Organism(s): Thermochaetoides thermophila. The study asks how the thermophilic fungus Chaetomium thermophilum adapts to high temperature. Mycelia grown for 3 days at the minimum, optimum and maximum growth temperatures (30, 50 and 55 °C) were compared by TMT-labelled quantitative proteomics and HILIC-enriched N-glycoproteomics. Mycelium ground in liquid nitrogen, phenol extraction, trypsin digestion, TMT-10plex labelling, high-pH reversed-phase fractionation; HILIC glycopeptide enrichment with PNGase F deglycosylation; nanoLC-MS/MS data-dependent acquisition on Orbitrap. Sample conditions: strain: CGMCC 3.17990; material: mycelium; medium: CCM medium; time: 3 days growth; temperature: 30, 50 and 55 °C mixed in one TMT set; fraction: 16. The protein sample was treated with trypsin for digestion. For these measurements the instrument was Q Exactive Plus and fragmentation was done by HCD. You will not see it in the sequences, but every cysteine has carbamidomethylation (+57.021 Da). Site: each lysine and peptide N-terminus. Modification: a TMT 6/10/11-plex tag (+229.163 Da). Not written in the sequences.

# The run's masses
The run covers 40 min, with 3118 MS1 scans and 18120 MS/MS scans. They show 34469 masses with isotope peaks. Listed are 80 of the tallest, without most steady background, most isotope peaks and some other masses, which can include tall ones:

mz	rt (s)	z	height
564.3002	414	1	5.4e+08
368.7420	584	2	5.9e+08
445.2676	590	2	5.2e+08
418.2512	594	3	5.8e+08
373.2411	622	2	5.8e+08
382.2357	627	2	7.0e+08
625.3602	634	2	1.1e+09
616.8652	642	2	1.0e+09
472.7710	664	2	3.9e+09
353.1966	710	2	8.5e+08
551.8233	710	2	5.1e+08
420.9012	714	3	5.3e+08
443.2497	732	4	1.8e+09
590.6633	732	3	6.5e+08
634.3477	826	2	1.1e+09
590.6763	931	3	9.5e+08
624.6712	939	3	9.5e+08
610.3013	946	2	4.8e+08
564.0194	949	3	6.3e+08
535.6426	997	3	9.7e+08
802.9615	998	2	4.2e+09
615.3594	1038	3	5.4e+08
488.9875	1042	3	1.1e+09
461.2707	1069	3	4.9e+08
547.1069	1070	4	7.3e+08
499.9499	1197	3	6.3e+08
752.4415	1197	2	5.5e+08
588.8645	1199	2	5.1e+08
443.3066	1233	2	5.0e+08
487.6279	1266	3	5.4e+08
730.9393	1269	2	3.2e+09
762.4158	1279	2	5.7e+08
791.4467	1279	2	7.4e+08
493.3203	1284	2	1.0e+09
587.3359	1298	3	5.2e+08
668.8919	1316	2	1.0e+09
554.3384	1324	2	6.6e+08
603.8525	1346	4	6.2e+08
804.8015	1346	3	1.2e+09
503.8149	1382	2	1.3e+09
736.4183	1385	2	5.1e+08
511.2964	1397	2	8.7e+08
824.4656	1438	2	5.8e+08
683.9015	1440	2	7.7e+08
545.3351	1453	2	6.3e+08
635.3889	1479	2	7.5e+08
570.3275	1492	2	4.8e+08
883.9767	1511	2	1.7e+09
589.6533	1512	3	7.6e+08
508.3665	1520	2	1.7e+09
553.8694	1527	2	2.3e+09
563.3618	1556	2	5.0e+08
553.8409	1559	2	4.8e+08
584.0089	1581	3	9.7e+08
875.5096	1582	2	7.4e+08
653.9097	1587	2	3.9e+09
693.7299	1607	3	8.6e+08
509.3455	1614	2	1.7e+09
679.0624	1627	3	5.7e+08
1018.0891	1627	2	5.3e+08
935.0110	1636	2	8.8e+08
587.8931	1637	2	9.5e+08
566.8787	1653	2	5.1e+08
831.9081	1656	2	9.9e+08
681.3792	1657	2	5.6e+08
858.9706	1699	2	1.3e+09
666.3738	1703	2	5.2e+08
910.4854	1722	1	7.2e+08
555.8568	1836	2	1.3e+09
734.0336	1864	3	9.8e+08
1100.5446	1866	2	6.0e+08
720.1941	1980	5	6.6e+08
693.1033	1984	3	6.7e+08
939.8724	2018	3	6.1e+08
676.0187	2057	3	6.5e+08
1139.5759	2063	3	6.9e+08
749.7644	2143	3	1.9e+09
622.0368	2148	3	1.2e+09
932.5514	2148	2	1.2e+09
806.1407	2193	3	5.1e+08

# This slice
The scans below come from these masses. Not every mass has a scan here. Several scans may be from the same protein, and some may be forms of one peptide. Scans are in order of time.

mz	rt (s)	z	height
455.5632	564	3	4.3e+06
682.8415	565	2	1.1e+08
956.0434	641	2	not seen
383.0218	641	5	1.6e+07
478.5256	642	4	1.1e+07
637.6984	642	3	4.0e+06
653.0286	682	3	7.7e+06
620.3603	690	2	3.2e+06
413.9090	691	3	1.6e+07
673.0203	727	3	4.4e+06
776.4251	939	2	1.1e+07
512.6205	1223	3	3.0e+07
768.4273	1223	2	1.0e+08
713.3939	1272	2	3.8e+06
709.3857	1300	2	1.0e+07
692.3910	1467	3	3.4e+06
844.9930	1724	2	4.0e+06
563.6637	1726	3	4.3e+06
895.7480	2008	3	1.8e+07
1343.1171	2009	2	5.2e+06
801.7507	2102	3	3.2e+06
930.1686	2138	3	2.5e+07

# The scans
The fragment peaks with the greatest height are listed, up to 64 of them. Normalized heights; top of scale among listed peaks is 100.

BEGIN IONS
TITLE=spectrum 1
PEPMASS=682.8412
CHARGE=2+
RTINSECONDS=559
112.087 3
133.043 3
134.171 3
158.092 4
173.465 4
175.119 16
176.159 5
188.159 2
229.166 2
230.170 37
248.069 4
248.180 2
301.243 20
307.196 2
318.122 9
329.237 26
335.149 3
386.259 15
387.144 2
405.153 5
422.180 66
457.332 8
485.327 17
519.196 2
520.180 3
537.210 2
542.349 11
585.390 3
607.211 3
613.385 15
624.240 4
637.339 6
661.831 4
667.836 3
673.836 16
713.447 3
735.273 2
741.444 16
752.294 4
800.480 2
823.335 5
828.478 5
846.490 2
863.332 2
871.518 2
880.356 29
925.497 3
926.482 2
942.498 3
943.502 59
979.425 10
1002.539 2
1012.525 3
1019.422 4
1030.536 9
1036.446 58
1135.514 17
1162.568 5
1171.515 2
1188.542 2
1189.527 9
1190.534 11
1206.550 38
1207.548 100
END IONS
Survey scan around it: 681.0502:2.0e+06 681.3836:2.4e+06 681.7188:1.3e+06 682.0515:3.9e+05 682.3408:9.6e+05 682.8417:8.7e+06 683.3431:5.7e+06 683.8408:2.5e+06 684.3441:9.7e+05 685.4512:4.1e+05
Proposed sequence: VGVGAQSDSCR
Confidence: 99%
Peak assignments:
| m/z | ion |
|---|---|
| 175.119 | y1 |
| 335.149 | y2 |
| 422.180 | y3 |
| 537.210 | y4 |
| 624.240 | y5 |
| 752.294 | y6 |
| 823.335 | y7 |
| 880.356 | y8 |
| 979.425 | y9 |
| 1036.446 | y10 |
| 329.237 | b1 |
| 386.259 | b2 |
| 485.327 | b3 |
| 542.349 | b4 |
| 613.385 | b5 |
| 741.444 | b6 |
| 828.478 | b7 |
| 943.502 | b8 |
| 1030.536 | b9 |
| 158.092 | y1-NH3 |
| 318.122 | y2-NH3 |
| 405.153 | y3-NH3 |
| 519.196 | y4-H2O |
| 520.180 | y4-NH3 |
| 607.211 | y5-NH3 |
| 735.273 | y6-NH3 |
| 863.332 | y8-NH3 |
| 1019.422 | y10-NH3 |
| 925.497 | b8-H2O |
| 926.482 | b8-NH3 |
| 1012.525 | b9-H2O |
| 301.243 | a1 |
| 457.332 | a3 |
| 585.390 | a5 |
| 713.447 | a6 |
| 800.480 | a7 |
| 1002.539 | a9 |
| 673.836 | parent-H2O(2+) |
| 248.069 | internal-SC |
| 112.087 | imm. R-NH3 |
| 133.043 | imm. C(cam) |
| 230.170 | intact tag |

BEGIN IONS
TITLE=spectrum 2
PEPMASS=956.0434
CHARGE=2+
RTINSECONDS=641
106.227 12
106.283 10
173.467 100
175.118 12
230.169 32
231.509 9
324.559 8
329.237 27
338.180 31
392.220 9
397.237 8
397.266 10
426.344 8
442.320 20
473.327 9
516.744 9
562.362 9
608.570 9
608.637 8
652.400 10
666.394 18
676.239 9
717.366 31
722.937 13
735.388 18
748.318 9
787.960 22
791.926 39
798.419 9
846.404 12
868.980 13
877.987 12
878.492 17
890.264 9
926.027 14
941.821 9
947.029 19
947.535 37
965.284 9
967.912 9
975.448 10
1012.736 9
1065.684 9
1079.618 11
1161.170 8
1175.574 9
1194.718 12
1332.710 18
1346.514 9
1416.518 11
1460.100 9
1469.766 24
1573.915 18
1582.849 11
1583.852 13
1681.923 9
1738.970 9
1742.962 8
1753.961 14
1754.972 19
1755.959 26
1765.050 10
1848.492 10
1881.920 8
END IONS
Proposed sequence: VIHKEEHIEYR
Confidence: 99%
Peak assignments:
| m/z | ion |
|---|---|
| 175.118 | y1 |
| 338.180 | y2 |
| 717.366 | y5 |
| 846.404 | y6 |
| 975.448 | y7 |
| 1332.710 | y8 |
| 1469.766 | y9 |
| 735.388 | y9(2+) |
| 1582.849 | y10 |
| 791.926 | y10(2+) |
| 329.237 | b1 |
| 442.320 | b2 |
| 1065.684 | b5 |
| 1194.718 | b6 |
| 666.394 | b7(2+) |
| 722.937 | b8(2+) |
| 1573.915 | b9 |
| 868.980 | b10(2+) |
| 947.029 | parent-H2O(2+) |
| 947.535 | parent-NH3(2+) |
| 230.169 | intact tag |
| 1583.852 | y10 isotope |

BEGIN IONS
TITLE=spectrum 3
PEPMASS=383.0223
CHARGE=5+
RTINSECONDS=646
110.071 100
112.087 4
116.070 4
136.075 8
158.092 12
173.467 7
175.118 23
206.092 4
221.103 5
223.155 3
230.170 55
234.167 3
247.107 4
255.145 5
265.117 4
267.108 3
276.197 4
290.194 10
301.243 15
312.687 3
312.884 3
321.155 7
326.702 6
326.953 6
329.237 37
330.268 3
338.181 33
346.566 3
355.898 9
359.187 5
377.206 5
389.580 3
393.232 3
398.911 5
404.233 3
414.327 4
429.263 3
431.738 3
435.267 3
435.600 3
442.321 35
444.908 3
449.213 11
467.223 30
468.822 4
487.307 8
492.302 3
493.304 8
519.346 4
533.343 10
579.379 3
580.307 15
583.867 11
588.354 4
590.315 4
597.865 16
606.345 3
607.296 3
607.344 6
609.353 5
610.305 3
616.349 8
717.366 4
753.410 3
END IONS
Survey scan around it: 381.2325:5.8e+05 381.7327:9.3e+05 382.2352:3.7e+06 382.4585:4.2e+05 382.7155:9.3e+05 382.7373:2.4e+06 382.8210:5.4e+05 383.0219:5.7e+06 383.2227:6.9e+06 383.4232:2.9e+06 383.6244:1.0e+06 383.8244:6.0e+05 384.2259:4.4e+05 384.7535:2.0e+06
The same neutral mass as scan 2, at another charge and at about the same time. The peaks in common include that scan's b1, b2, y1, y2 and y5.
Proposed sequence: VIHKEEHIEYR
Confidence: 99%
Peak assignments:
| m/z | ion |
|---|---|
| 175.118 | y1 |
| 338.181 | y2 |
| 467.223 | y3 |
| 580.307 | y4 |
| 717.366 | y5 |
| 359.187 | y5(2+) |
| 444.908 | y8(3+) |
| 329.237 | b1 |
| 442.321 | b2 |
| 579.379 | b3 |
| 290.194 | b3(2+) |
| 468.822 | b4(2+) |
| 312.884 | b4(3+) |
| 533.343 | b5(2+) |
| 355.898 | b5(3+) |
| 597.865 | b6(2+) |
| 398.911 | b6(3+) |
| 158.092 | y1-NH3 |
| 321.155 | y2-NH3 |
| 449.213 | y3-H2O |
| 301.243 | a1 |
| 414.327 | a2 |
| 267.108 | internal-EH |
| 487.307 | internal-KE |
| 616.349 | internal-KEE |
| 753.410 | internal-HKEE |
| 110.071 | imm. H |
| 112.087 | imm. R-NH3 |
| 136.075 | imm. Y |
| 230.170 | intact tag |

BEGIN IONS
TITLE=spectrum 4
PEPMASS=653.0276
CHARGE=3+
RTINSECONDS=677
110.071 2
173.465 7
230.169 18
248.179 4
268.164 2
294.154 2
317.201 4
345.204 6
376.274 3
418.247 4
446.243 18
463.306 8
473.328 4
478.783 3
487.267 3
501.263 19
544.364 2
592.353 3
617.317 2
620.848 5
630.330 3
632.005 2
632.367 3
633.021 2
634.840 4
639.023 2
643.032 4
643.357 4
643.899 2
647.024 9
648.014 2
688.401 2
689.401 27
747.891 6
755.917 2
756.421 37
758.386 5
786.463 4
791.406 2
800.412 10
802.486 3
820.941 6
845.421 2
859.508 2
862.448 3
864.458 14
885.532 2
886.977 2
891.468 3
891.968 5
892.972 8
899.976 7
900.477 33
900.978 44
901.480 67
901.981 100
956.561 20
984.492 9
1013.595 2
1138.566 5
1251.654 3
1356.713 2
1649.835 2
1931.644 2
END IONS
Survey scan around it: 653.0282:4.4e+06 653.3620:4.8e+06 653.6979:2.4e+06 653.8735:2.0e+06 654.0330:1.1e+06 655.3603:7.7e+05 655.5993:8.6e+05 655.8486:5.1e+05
Proposed sequence: SEPSQSRPGLPESK
Confidence: 99%
Peak assignments:
| m/z | ion |
|---|---|
| 376.274 | y1 |
| 463.306 | y2 |
| 592.353 | y3 |
| 689.401 | y4 |
| 345.204 | y4(2+) |
| 802.486 | y5 |
| 859.508 | y6 |
| 956.561 | y7 |
| 478.783 | y7(2+) |
| 756.421 | y12(2+) |
| 820.941 | y13(2+) |
| 317.201 | b1 |
| 446.243 | b2 |
| 630.330 | b4 |
| 758.386 | b5 |
| 845.421 | b6 |
| 501.263 | b7(2+) |
| 634.840 | b10(2+) |
| 747.891 | b12(2+) |
| 791.406 | b13(2+) |
| 984.492 | b7-NH3 |
| 1138.566 | b9-NH3 |
| 1251.654 | b10-NH3 |
| 418.247 | a2 |
| 647.024 | parent-H2O(3+) |
| 268.164 | internal-PGL |
| 230.169 | intact tag |

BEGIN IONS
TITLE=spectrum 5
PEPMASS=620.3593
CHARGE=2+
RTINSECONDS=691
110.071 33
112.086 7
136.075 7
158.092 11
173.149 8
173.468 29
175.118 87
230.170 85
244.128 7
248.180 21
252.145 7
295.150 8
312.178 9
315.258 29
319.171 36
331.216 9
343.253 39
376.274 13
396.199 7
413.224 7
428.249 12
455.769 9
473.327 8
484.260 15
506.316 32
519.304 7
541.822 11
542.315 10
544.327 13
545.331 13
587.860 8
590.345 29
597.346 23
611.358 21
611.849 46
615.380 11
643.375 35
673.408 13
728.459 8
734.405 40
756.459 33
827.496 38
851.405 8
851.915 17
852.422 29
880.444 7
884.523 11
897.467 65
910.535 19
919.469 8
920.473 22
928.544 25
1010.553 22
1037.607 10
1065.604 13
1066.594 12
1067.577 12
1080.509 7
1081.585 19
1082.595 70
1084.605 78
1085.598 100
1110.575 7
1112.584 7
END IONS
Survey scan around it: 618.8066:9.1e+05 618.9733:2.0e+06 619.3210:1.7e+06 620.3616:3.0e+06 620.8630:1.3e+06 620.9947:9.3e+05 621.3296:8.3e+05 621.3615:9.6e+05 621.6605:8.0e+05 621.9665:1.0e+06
Proposed sequence: LYHLATHR
Confidence: 99%
Peak assignments:
| m/z | ion |
|---|---|
| 175.118 | y1 |
| 312.178 | y2 |
| 413.224 | y3 |
| 484.260 | y4 |
| 597.346 | y5 |
| 734.405 | y6 |
| 897.467 | y7 |
| 343.253 | b1 |
| 506.316 | b2 |
| 643.375 | b3 |
| 756.459 | b4 |
| 827.496 | b5 |
| 928.544 | b6 |
| 1065.604 | b7 |
| 158.092 | y1-NH3 |
| 295.150 | y2-NH3 |
| 396.199 | y3-NH3 |
| 880.444 | y7-NH3 |
| 910.535 | b6-H2O |
| 455.769 | b6-H2O(2+) |
| 315.258 | a1 |
| 615.380 | a3 |
| 728.459 | a4 |
| 1037.607 | a7 |
| 611.358 | parent-H2O(2+) |
| 611.849 | parent-NH3(2+) |
| 110.071 | imm. H |
| 112.086 | imm. R-NH3 |
| 136.075 | imm. Y |
| 230.170 | intact tag |

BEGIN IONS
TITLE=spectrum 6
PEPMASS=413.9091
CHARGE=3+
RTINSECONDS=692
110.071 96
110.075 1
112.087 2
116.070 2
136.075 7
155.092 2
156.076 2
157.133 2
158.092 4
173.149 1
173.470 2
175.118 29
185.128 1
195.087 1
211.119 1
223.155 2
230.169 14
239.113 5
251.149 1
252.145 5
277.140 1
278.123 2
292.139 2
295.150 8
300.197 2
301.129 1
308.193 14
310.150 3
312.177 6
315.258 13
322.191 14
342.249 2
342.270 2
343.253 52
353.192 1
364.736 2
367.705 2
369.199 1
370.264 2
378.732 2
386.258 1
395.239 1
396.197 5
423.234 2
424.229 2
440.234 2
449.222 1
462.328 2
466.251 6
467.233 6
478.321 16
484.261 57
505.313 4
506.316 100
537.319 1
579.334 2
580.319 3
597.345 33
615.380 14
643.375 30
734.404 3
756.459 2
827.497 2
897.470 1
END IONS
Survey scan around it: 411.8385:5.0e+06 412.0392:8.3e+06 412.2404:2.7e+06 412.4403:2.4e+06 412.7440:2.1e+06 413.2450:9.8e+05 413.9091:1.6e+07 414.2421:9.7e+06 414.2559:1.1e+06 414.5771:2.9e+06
Same neutral mass as scan 5, at another charge and at about the same time. Recurring here: that scan's b4, b5, y1, y2, y4, y5, y6 and y7.
Proposed sequence: LYHLATHR
Confidence: 99%
Peak assignments:
| m/z | ion |
|---|---|
| 175.118 | y1 |
| 312.177 | y2 |
| 484.261 | y4 |
| 597.345 | y5 |
| 734.404 | y6 |
| 367.705 | y6(2+) |
| 897.470 | y7 |
| 343.253 | b1 |
| 506.316 | b2 |
| 643.375 | b3 |
| 322.191 | b3(2+) |
| 756.459 | b4 |
| 378.732 | b4(2+) |
| 827.497 | b5 |
| 158.092 | y1-NH3 |
| 295.150 | y2-NH3 |
| 396.197 | y3-NH3 |
| 466.251 | y4-H2O |
| 467.233 | y4-NH3 |
| 579.334 | y5-H2O |
| 580.319 | y5-NH3 |
| 440.234 | y7-H2O(2+) |
| 315.258 | a1 |
| 478.321 | a2 |
| 615.380 | a3 |
| 157.133 | internal-LA-CO |
| 185.128 | internal-LA |
| 211.119 | internal-TH-CO |
| 223.155 | internal-HL-CO |
| 239.113 | internal-TH |
| 251.149 | internal-HL |
| 292.139 | internal-ATH-H2O |
| 301.129 | internal-YH |
| 310.150 | internal-ATH |
| 423.234 | internal-HLAT |
| 110.071 | imm. H |
| 112.087 | imm. R-NH3 |
| 136.075 | imm. Y |
| 230.169 | intact tag |

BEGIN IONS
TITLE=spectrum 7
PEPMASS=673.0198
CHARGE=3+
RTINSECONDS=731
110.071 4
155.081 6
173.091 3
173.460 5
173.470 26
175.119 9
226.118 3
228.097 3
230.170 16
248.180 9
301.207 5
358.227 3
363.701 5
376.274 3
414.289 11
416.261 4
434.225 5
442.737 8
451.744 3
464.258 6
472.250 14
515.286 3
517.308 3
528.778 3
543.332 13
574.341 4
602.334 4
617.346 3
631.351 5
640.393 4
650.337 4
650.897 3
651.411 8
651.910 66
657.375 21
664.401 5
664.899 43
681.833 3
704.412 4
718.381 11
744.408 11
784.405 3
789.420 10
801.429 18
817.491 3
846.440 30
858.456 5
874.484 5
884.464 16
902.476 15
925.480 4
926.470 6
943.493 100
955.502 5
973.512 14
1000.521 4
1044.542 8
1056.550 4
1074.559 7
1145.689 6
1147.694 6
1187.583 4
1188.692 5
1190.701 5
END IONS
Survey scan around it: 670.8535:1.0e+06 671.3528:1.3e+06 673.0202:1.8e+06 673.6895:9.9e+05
Proposed sequence: AIENSGTATPGASNTIQR
Confidence: 99%
Peak assignments:
| m/z | ion |
|---|---|
| 175.119 | y1 |
| 416.261 | y3 |
| 517.308 | y4 |
| 631.351 | y5 |
| 718.381 | y6 |
| 789.420 | y7 |
| 846.440 | y8 |
| 943.493 | y9 |
| 472.250 | y9(2+) |
| 1044.542 | y10 |
| 301.207 | b1 |
| 414.289 | b2 |
| 543.332 | b3 |
| 657.375 | b4 |
| 744.408 | b5 |
| 801.429 | b6 |
| 902.476 | b7 |
| 973.512 | b8 |
| 1074.559 | b9 |
| 925.480 | y9-H2O |
| 926.470 | y9-NH3 |
| 784.405 | b6-NH3 |
| 884.464 | b7-H2O |
| 955.502 | b8-H2O |
| 1056.550 | b9-H2O |
| 874.484 | a7 |
| 155.081 | internal-PG |
| 173.091 | internal-TA |
| 226.118 | internal-PGA |
| 230.170 | intact tag |

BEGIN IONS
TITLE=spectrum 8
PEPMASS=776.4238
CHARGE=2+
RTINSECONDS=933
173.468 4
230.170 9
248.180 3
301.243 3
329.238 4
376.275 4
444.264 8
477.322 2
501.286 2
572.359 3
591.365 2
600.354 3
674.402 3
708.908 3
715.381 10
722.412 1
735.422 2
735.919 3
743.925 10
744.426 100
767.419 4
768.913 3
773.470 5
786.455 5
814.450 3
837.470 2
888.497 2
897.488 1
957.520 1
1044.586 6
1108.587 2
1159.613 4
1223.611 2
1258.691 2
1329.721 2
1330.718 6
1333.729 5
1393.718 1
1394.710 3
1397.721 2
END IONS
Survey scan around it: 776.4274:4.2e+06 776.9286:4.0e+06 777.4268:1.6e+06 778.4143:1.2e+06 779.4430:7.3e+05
Proposed sequence: VDGVDVM(ox)NTK
Confidence: 99%
Peak assignments:
| m/z | ion |
|---|---|
| 376.275 | y1 |
| 477.322 | y2 |
| 591.365 | y3 |
| 837.470 | y5 |
| 1108.587 | y8 |
| 1223.611 | y9 |
| 329.238 | b1 |
| 444.264 | b2 |
| 501.286 | b3 |
| 600.354 | b4 |
| 715.381 | b5 |
| 814.450 | b6 |
| 674.402 | y4-CH4SO |
| 773.470 | y5-CH4SO |
| 888.497 | y6-CH4SO |
| 1044.586 | y8-CH4SO |
| 1159.613 | y9-CH4SO |
| 897.488 | b7-CH4SO |
| 301.243 | a1 |
| 572.359 | a4 |
| 786.455 | a6 |
| 744.426 | parent-CH4SO(2+) |
| 767.419 | parent-H2O(2+) |
| 230.170 | intact tag |

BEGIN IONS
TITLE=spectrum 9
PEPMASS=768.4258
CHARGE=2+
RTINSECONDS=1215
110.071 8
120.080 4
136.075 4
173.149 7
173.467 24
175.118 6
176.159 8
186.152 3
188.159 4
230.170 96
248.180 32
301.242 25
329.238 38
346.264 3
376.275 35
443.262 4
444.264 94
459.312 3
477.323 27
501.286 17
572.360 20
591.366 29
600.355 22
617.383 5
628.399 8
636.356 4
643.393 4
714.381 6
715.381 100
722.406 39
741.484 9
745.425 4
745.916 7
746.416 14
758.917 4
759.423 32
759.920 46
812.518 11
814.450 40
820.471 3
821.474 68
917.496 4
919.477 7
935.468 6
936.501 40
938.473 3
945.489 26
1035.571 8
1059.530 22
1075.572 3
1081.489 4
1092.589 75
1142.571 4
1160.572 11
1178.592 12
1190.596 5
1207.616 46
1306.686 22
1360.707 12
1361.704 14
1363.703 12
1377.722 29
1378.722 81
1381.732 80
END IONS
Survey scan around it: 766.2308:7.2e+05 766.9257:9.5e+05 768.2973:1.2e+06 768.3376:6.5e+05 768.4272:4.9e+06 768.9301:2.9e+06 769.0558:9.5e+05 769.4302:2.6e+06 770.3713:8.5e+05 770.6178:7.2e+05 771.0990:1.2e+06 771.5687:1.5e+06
Compared with scan 8, this peptide measures about 16.00 Da lighter. Recurring here: that scan's b2, b3, b4, b5, b6, y1, y2 and y3. Shifted by that mass: scan 8's y5 to 821.474, y8 to 1092.589, y9 to 1207.616.
Proposed sequence: VDGVDVMNTK
Confidence: 99%
Peak assignments:
| m/z | ion |
|---|---|
| 376.275 | y1 |
| 477.323 | y2 |
| 591.366 | y3 |
| 722.406 | y4 |
| 821.474 | y5 |
| 936.501 | y6 |
| 1035.571 | y7 |
| 1092.589 | y8 |
| 1207.616 | y9 |
| 329.238 | b1 |
| 444.264 | b2 |
| 501.286 | b3 |
| 600.355 | b4 |
| 715.381 | b5 |
| 814.450 | b6 |
| 945.489 | b7 |
| 1059.530 | b8 |
| 1160.572 | b9 |
| 459.312 | y2-H2O |
| 919.477 | y6-NH3 |
| 1075.572 | y8-NH3 |
| 1190.596 | y9-NH3 |
| 1142.571 | b9-H2O |
| 301.242 | a1 |
| 572.360 | a4 |
| 917.496 | a7 |
| 759.423 | parent-H2O(2+) |
| 759.920 | parent-NH3(2+) |
| 230.170 | intact tag |

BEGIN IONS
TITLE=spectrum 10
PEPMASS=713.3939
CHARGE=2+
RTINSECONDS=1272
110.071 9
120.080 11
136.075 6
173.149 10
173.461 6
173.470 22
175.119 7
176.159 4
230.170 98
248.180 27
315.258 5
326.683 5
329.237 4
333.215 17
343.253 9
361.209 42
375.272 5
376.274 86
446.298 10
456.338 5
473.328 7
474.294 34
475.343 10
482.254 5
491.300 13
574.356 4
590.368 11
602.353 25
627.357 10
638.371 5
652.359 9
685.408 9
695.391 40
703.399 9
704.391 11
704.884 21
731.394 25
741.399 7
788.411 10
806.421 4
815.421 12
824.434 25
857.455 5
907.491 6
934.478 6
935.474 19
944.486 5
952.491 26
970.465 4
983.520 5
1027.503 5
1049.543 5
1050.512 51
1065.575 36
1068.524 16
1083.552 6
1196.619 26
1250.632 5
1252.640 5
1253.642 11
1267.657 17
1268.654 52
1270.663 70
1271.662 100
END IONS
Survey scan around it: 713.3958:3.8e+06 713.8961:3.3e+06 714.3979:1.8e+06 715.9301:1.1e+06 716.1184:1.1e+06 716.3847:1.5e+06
Proposed sequence: MIQEGFDK
Confidence: 99%
Peak assignments:
| m/z | ion |
|---|---|
| 376.274 | y1 |
| 491.300 | y2 |
| 638.371 | y3 |
| 695.391 | y4 |
| 824.434 | y5 |
| 952.491 | y6 |
| 1065.575 | y7 |
| 361.209 | b1 |
| 474.294 | b2 |
| 602.353 | b3 |
| 731.394 | b4 |
| 788.411 | b5 |
| 1050.512 | b7 |
| 806.421 | y5-H2O |
| 934.478 | y6-H2O |
| 333.215 | a1 |
| 446.298 | a2 |
| 574.356 | a3 |
| 703.399 | a4 |
| 704.391 | parent-H2O(2+) |
| 704.884 | parent-NH3(2+) |
| 120.080 | imm. F |
| 230.170 | intact tag |
Another precursor seems to contribute: LLNDYSDK, charge 2, m/z 713.40; its peaks: b2 456.338, b4 685.408, y4 741.399, y6 970.465, y7 1083.552

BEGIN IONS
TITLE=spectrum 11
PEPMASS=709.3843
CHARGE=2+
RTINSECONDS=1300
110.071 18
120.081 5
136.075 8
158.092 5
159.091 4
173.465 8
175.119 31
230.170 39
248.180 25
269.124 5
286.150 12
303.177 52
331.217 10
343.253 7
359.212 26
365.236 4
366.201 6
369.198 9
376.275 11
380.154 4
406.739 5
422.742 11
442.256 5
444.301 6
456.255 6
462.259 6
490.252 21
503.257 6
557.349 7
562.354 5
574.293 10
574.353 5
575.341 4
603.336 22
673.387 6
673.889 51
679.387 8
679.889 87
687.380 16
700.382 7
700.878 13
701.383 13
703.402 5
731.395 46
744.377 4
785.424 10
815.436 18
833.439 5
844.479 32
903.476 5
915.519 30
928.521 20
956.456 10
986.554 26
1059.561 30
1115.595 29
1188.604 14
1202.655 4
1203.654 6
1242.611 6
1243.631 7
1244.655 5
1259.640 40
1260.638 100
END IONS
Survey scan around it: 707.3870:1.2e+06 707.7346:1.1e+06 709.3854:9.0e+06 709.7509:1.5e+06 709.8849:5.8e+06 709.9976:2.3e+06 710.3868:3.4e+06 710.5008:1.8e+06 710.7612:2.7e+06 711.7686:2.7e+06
Proposed sequence: EMLQLAAEQR
Confidence: 99%
Peak assignments:
| m/z | ion |
|---|---|
| 175.119 | y1 |
| 303.177 | y2 |
| 503.257 | y4 |
| 574.293 | y5 |
| 687.380 | y6 |
| 815.436 | y7 |
| 928.521 | y8 |
| 1059.561 | y9 |
| 359.212 | b1 |
| 490.252 | b2 |
| 603.336 | b3 |
| 731.395 | b4 |
| 844.479 | b5 |
| 915.519 | b6 |
| 986.554 | b7 |
| 1115.595 | b8 |
| 158.092 | y1-NH3 |
| 286.150 | y2-NH3 |
| 456.255 | y8-NH3(2+) |
| 331.217 | a1 |
| 462.259 | a2 |
| 575.341 | a3 |
| 703.402 | a4 |
| 700.382 | parent-H2O(2+) |
| 700.878 | parent-NH3(2+) |
| 230.170 | intact tag |
| 701.383 | parent-NH3(2+) isotope |

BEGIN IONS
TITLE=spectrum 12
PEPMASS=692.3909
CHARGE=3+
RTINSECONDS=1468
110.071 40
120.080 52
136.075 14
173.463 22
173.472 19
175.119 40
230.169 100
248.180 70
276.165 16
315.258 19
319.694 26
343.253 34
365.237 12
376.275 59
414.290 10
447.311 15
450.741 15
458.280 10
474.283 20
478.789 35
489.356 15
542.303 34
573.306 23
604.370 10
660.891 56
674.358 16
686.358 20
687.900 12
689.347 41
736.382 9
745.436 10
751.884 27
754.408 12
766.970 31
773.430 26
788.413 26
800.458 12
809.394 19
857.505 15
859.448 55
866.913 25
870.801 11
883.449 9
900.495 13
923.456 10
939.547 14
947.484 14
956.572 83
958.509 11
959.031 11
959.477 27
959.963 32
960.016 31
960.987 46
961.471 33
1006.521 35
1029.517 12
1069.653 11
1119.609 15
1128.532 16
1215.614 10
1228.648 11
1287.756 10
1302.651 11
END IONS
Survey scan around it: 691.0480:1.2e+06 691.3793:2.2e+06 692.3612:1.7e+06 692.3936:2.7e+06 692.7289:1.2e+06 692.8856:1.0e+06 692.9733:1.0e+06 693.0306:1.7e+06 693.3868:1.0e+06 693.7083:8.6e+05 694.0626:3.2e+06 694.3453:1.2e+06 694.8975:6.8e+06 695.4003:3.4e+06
Proposed sequence: LCADVAFLPPKETR
Confidence: 98%
Peak assignments:
| m/z | ion |
|---|---|
| 175.119 | y1 |
| 276.165 | y2 |
| 956.572 | y6 |
| 478.789 | y6(2+) |
| 1069.653 | y7 |
| 1287.756 | y9 |
| 343.253 | b1 |
| 689.347 | b4 |
| 788.413 | b5 |
| 859.448 | b6 |
| 1006.521 | b7 |
| 1119.609 | b8 |
| 745.436 | y4-NH3 |
| 939.547 | y6-NH3 |
| 315.258 | a1 |
| 120.080 | imm. F |
| 230.169 | intact tag |

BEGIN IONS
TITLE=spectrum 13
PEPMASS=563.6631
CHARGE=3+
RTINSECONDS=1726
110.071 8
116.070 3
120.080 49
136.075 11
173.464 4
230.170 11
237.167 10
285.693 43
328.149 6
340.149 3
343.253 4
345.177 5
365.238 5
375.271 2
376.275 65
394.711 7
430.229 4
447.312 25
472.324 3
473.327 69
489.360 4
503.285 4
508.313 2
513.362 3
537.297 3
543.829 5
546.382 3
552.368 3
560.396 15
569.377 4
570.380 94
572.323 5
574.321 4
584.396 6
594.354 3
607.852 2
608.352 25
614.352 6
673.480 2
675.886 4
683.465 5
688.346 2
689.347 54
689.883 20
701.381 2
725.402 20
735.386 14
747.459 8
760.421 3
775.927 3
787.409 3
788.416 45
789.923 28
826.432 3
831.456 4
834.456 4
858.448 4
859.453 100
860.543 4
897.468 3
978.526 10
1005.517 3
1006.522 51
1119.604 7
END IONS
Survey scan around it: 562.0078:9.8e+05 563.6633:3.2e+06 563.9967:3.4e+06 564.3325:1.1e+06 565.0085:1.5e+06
Compared with scan 12, the neutral mass is about 386.18 Da lighter. The peaks in common include that scan's b1, b4, b5, b6, b7 and b8. Moved by the same mass, divided by the ion's charge: that scan's y6 to 570.380 (y3 here), y6(2+) to 285.693 (y3(2+) here), y7 to 683.465 (y4 here).
Proposed sequence: LCADVAFLPPK
Confidence: 99%
Peak assignments:
| m/z | ion |
|---|---|
| 376.275 | y1 |
| 473.327 | y2 |
| 237.167 | y2(2+) |
| 570.380 | y3 |
| 285.693 | y3(2+) |
| 683.465 | y4 |
| 343.253 | b1 |
| 503.285 | b2 |
| 574.321 | b3 |
| 689.347 | b4 |
| 788.416 | b5 |
| 859.453 | b6 |
| 1006.522 | b7 |
| 1119.604 | b8 |
| 552.368 | y3-H2O |
| 760.421 | a5 |
| 831.456 | a6 |
| 978.526 | a7 |
| 120.080 | imm. F |
| 230.170 | intact tag |

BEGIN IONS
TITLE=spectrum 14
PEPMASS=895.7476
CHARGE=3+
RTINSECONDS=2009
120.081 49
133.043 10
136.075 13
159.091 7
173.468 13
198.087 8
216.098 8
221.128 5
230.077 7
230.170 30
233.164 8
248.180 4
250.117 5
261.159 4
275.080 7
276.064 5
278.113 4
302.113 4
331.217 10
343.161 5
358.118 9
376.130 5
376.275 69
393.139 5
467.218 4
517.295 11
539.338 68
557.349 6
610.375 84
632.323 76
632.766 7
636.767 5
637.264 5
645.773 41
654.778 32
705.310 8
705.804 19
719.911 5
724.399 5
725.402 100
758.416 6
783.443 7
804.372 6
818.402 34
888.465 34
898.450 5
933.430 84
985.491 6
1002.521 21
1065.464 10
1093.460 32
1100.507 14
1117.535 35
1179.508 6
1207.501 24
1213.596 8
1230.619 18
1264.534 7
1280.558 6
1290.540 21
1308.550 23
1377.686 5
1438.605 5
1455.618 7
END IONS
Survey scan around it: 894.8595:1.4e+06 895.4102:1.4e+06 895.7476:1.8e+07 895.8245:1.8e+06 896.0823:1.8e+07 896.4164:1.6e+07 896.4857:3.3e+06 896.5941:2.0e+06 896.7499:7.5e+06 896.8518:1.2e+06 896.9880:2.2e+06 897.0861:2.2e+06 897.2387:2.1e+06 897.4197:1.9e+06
Proposed sequence: TWDWDCNTFLDNYDAYK
Confidence: 99%
Peak assignments:
| m/z | ion |
|---|---|
| 376.275 | y1 |
| 539.338 | y2 |
| 610.375 | y3 |
| 725.402 | y4 |
| 888.465 | y5 |
| 1117.535 | y7 |
| 1230.619 | y8 |
| 1377.686 | y9 |
| 331.217 | b1 |
| 517.295 | b2 |
| 632.323 | b3 |
| 818.402 | b4 |
| 933.430 | b5 |
| 1093.460 | b6 |
| 1207.501 | b7 |
| 1308.550 | b8 |
| 1455.618 | b9 |
| 1100.507 | y7-NH3 |
| 1213.596 | y8-NH3 |
| 1290.540 | b8-H2O |
| 1065.464 | a6 |
| 1179.508 | a7 |
| 1280.558 | a8 |
| 198.087 | internal-NT-H2O |
| 216.098 | internal-NT |
| 230.077 | internal-DN |
| 233.164 | internal-FL-CO |
| 250.117 | internal-NY-CO |
| 261.159 | internal-FL |
| 275.080 | internal-CN |
| 276.064 | internal-DC |
| 278.113 | internal-NY |
| 302.113 | internal-WD |
| 343.161 | internal-LDN |
| 358.118 | internal-CNT-H2O |
| 376.130 | internal-CNT |
| 393.139 | internal-DNY |
| 120.081 | imm. F |
| 133.043 | imm. C(cam) |
| 136.075 | imm. Y |
| 159.091 | imm. W |
| 230.170 | intact tag |

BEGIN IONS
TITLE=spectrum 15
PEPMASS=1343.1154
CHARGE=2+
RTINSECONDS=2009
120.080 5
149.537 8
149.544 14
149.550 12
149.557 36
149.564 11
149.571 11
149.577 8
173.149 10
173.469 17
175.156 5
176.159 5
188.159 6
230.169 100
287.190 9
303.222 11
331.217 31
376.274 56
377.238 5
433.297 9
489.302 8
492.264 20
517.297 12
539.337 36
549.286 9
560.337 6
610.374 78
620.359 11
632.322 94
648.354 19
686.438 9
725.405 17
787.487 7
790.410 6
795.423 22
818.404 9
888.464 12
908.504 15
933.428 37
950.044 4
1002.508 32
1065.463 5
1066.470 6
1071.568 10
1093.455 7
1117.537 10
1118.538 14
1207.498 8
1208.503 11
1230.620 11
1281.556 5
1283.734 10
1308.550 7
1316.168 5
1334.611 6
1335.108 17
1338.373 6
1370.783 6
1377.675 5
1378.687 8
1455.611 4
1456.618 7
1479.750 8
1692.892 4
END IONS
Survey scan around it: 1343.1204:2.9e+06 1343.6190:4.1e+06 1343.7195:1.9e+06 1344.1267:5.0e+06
Same neutral mass as scan 14, at another charge and at about the same time. Recurring here: scan 14's y1, y2, y3, y4, y5, y7, y8 and y9.
Proposed sequence: TWDWDCNTFLDNYDAYK
Confidence: 99%
Peak assignments:
| m/z | ion |
|---|---|
| 376.274 | y1 |
| 539.337 | y2 |
| 610.374 | y3 |
| 725.405 | y4 |
| 888.464 | y5 |
| 1002.508 | y6 |
| 1117.537 | y7 |
| 1230.620 | y8 |
| 1377.675 | y9 |
| 331.217 | b1 |
| 517.297 | b2 |
| 632.322 | b3 |
| 818.404 | b4 |
| 933.428 | b5 |
| 1093.455 | b6 |
| 1207.498 | b7 |
| 1308.550 | b8 |
| 1455.611 | b9 |
| 303.222 | a1 |
| 489.302 | a2 |
| 790.410 | a4 |
| 1065.463 | a6 |
| 1334.611 | parent-NH3(2+) |
| 120.080 | imm. F |
| 230.169 | intact tag |
| 1066.470 | a6 isotope |
| 1208.503 | b7 isotope |
| 1335.108 | parent-NH3(2+) isotope |
| 1456.618 | b9 isotope |

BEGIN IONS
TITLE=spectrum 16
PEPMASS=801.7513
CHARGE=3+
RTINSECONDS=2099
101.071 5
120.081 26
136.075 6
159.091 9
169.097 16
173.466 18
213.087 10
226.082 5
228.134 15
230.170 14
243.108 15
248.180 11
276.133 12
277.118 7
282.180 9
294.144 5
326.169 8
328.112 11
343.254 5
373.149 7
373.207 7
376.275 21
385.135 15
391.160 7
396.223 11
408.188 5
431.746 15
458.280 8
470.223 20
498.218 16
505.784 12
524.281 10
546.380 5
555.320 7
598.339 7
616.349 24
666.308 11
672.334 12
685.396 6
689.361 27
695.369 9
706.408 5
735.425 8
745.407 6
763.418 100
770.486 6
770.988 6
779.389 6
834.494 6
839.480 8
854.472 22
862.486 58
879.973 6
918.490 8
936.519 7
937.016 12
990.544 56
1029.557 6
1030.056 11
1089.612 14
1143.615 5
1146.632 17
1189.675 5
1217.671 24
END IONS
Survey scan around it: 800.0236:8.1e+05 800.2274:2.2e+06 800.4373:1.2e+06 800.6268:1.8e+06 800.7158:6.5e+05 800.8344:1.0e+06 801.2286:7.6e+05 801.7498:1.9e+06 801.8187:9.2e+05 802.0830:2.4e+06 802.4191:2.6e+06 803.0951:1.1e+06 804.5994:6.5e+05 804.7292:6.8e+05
Proposed sequence: LDGTFVQVGAPDDGLPAINQF
Confidence: 99%
Peak assignments:
| m/z | ion |
|---|---|
| 294.144 | y2 |
| 408.188 | y3 |
| 689.361 | y6 |
| 343.254 | b1 |
| 458.280 | b2 |
| 616.349 | b4 |
| 763.418 | b5 |
| 862.486 | b6 |
| 990.544 | b7 |
| 1089.612 | b8 |
| 1146.632 | b9 |
| 1217.671 | b10 |
| 276.133 | y2-H2O |
| 277.118 | y2-NH3 |
| 391.160 | y3-NH3 |
| 672.334 | y6-NH3 |
| 598.339 | b4-H2O |
| 745.407 | b5-H2O |
| 735.425 | a5 |
| 834.494 | a6 |
| 1189.675 | a10 |
| 169.097 | internal-AP |
| 213.087 | internal-PD |
| 228.134 | internal-VQ |
| 243.108 | internal-NQ |
| 282.180 | internal-LPA |
| 328.112 | internal-PDD |
| 385.135 | internal-PDDG |
| 396.223 | internal-PAIN |
| 498.218 | internal-PDDGL |
| 524.281 | internal-PAINQ |
| 101.071 | imm. Q |
| 120.081 | imm. F |
| 230.170 | intact tag |

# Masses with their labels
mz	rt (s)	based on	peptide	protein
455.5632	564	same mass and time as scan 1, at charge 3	VGVGAQSDSCR	alcohol dehydrogenase (NADP(+)) (G0RYU3)
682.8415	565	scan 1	VGVGAQSDSCR	alcohol dehydrogenase (NADP(+)) (G0RYU3)
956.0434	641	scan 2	VIHKEEHIEYR	Dolichyl-phosphate-mannose--protein mannosyltransferase (G0S0X1)
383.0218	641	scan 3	VIHKEEHIEYR	Dolichyl-phosphate-mannose--protein mannosyltransferase (G0S0X1)
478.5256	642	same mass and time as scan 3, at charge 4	VIHKEEHIEYR	Dolichyl-phosphate-mannose--protein mannosyltransferase (G0S0X1)
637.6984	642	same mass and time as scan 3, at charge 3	VIHKEEHIEYR	Dolichyl-phosphate-mannose--protein mannosyltransferase (G0S0X1)
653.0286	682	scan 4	SEPSQSRPGLPESK	GTPase-activating protein for-like protein (G0S5U0)
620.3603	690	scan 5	LYHLATHR	Dolichyl-phosphate-mannose--protein mannosyltransferase (G0S0X1)
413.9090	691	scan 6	LYHLATHR	Dolichyl-phosphate-mannose--protein mannosyltransferase (G0S0X1)
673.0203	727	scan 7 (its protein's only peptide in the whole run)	AIENSGTATPGASNTIQR	Tyrosine specific protein phosphatases domain-containing protein (G0S0V5) (rests on one peptide)
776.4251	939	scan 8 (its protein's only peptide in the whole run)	VDGVDVM(ox)NTK	Glucose-6-phosphate isomerase (G0S6P5) (rests on one peptide)
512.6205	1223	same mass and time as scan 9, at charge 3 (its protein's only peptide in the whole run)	VDGVDVMNTK	Glucose-6-phosphate isomerase (G0S6P5) (rests on one peptide)
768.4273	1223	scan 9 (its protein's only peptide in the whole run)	VDGVDVMNTK	Glucose-6-phosphate isomerase (G0S6P5) (rests on one peptide)
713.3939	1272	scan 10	MIQEGFDK	GTPase-activating protein for-like protein (G0S5U0)
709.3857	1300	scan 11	EMLQLAAEQR	alcohol dehydrogenase (NADP(+)) (G0RYU3)
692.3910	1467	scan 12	LCADVAFLPPKETR	Endoplasmic reticulum lectin (G0RYW4)
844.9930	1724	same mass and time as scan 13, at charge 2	LCADVAFLPPK	Endoplasmic reticulum lectin (G0RYW4)
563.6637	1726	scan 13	LCADVAFLPPK	Endoplasmic reticulum lectin (G0RYW4)
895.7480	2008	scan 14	TWDWDCNTFLDNYDAYK	Dolichyl-phosphate-mannose--protein mannosyltransferase (G0S0X1)
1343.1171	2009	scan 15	TWDWDCNTFLDNYDAYK	Dolichyl-phosphate-mannose--protein mannosyltransferase (G0S0X1)
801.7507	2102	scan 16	LDGTFVQVGAPDDGLPAINQF	alcohol dehydrogenase (NADP(+)) (G0RYU3)
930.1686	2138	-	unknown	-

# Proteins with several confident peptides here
- Scans 1, 11 and 16: 3 peptides of alcohol dehydrogenase (NADP(+)) (CTHT_0000590, G0RYU3, Chaetomium thermophilum). These scans cover residues 93-103, 275-295 and 317-326 of its 367 residues.
- Scans 2, 3, 5, 6, 14 and 15: 3 peptides of Dolichyl-phosphate-mannose--protein mannosyltransferase (CTHT_0011540, G0S0X1, Chaetomium thermophilum). These scans cover residues 425-432, 755-771 and 831-841 of its 959 residues.
- Scans 4 and 10: 2 peptides of GTPase-activating protein for-like protein (CTHT_0033600, G0S5U0, Chaetomium thermophilum). These scans cover residues 407-420 and 933-940 of its 1077 residues.
- Scans 12 and 13: 2 peptides of Endoplasmic reticulum lectin (CTHT_0000800, G0RYW4, Chaetomium thermophilum). These scans cover residues 304-317 of its 570 residues.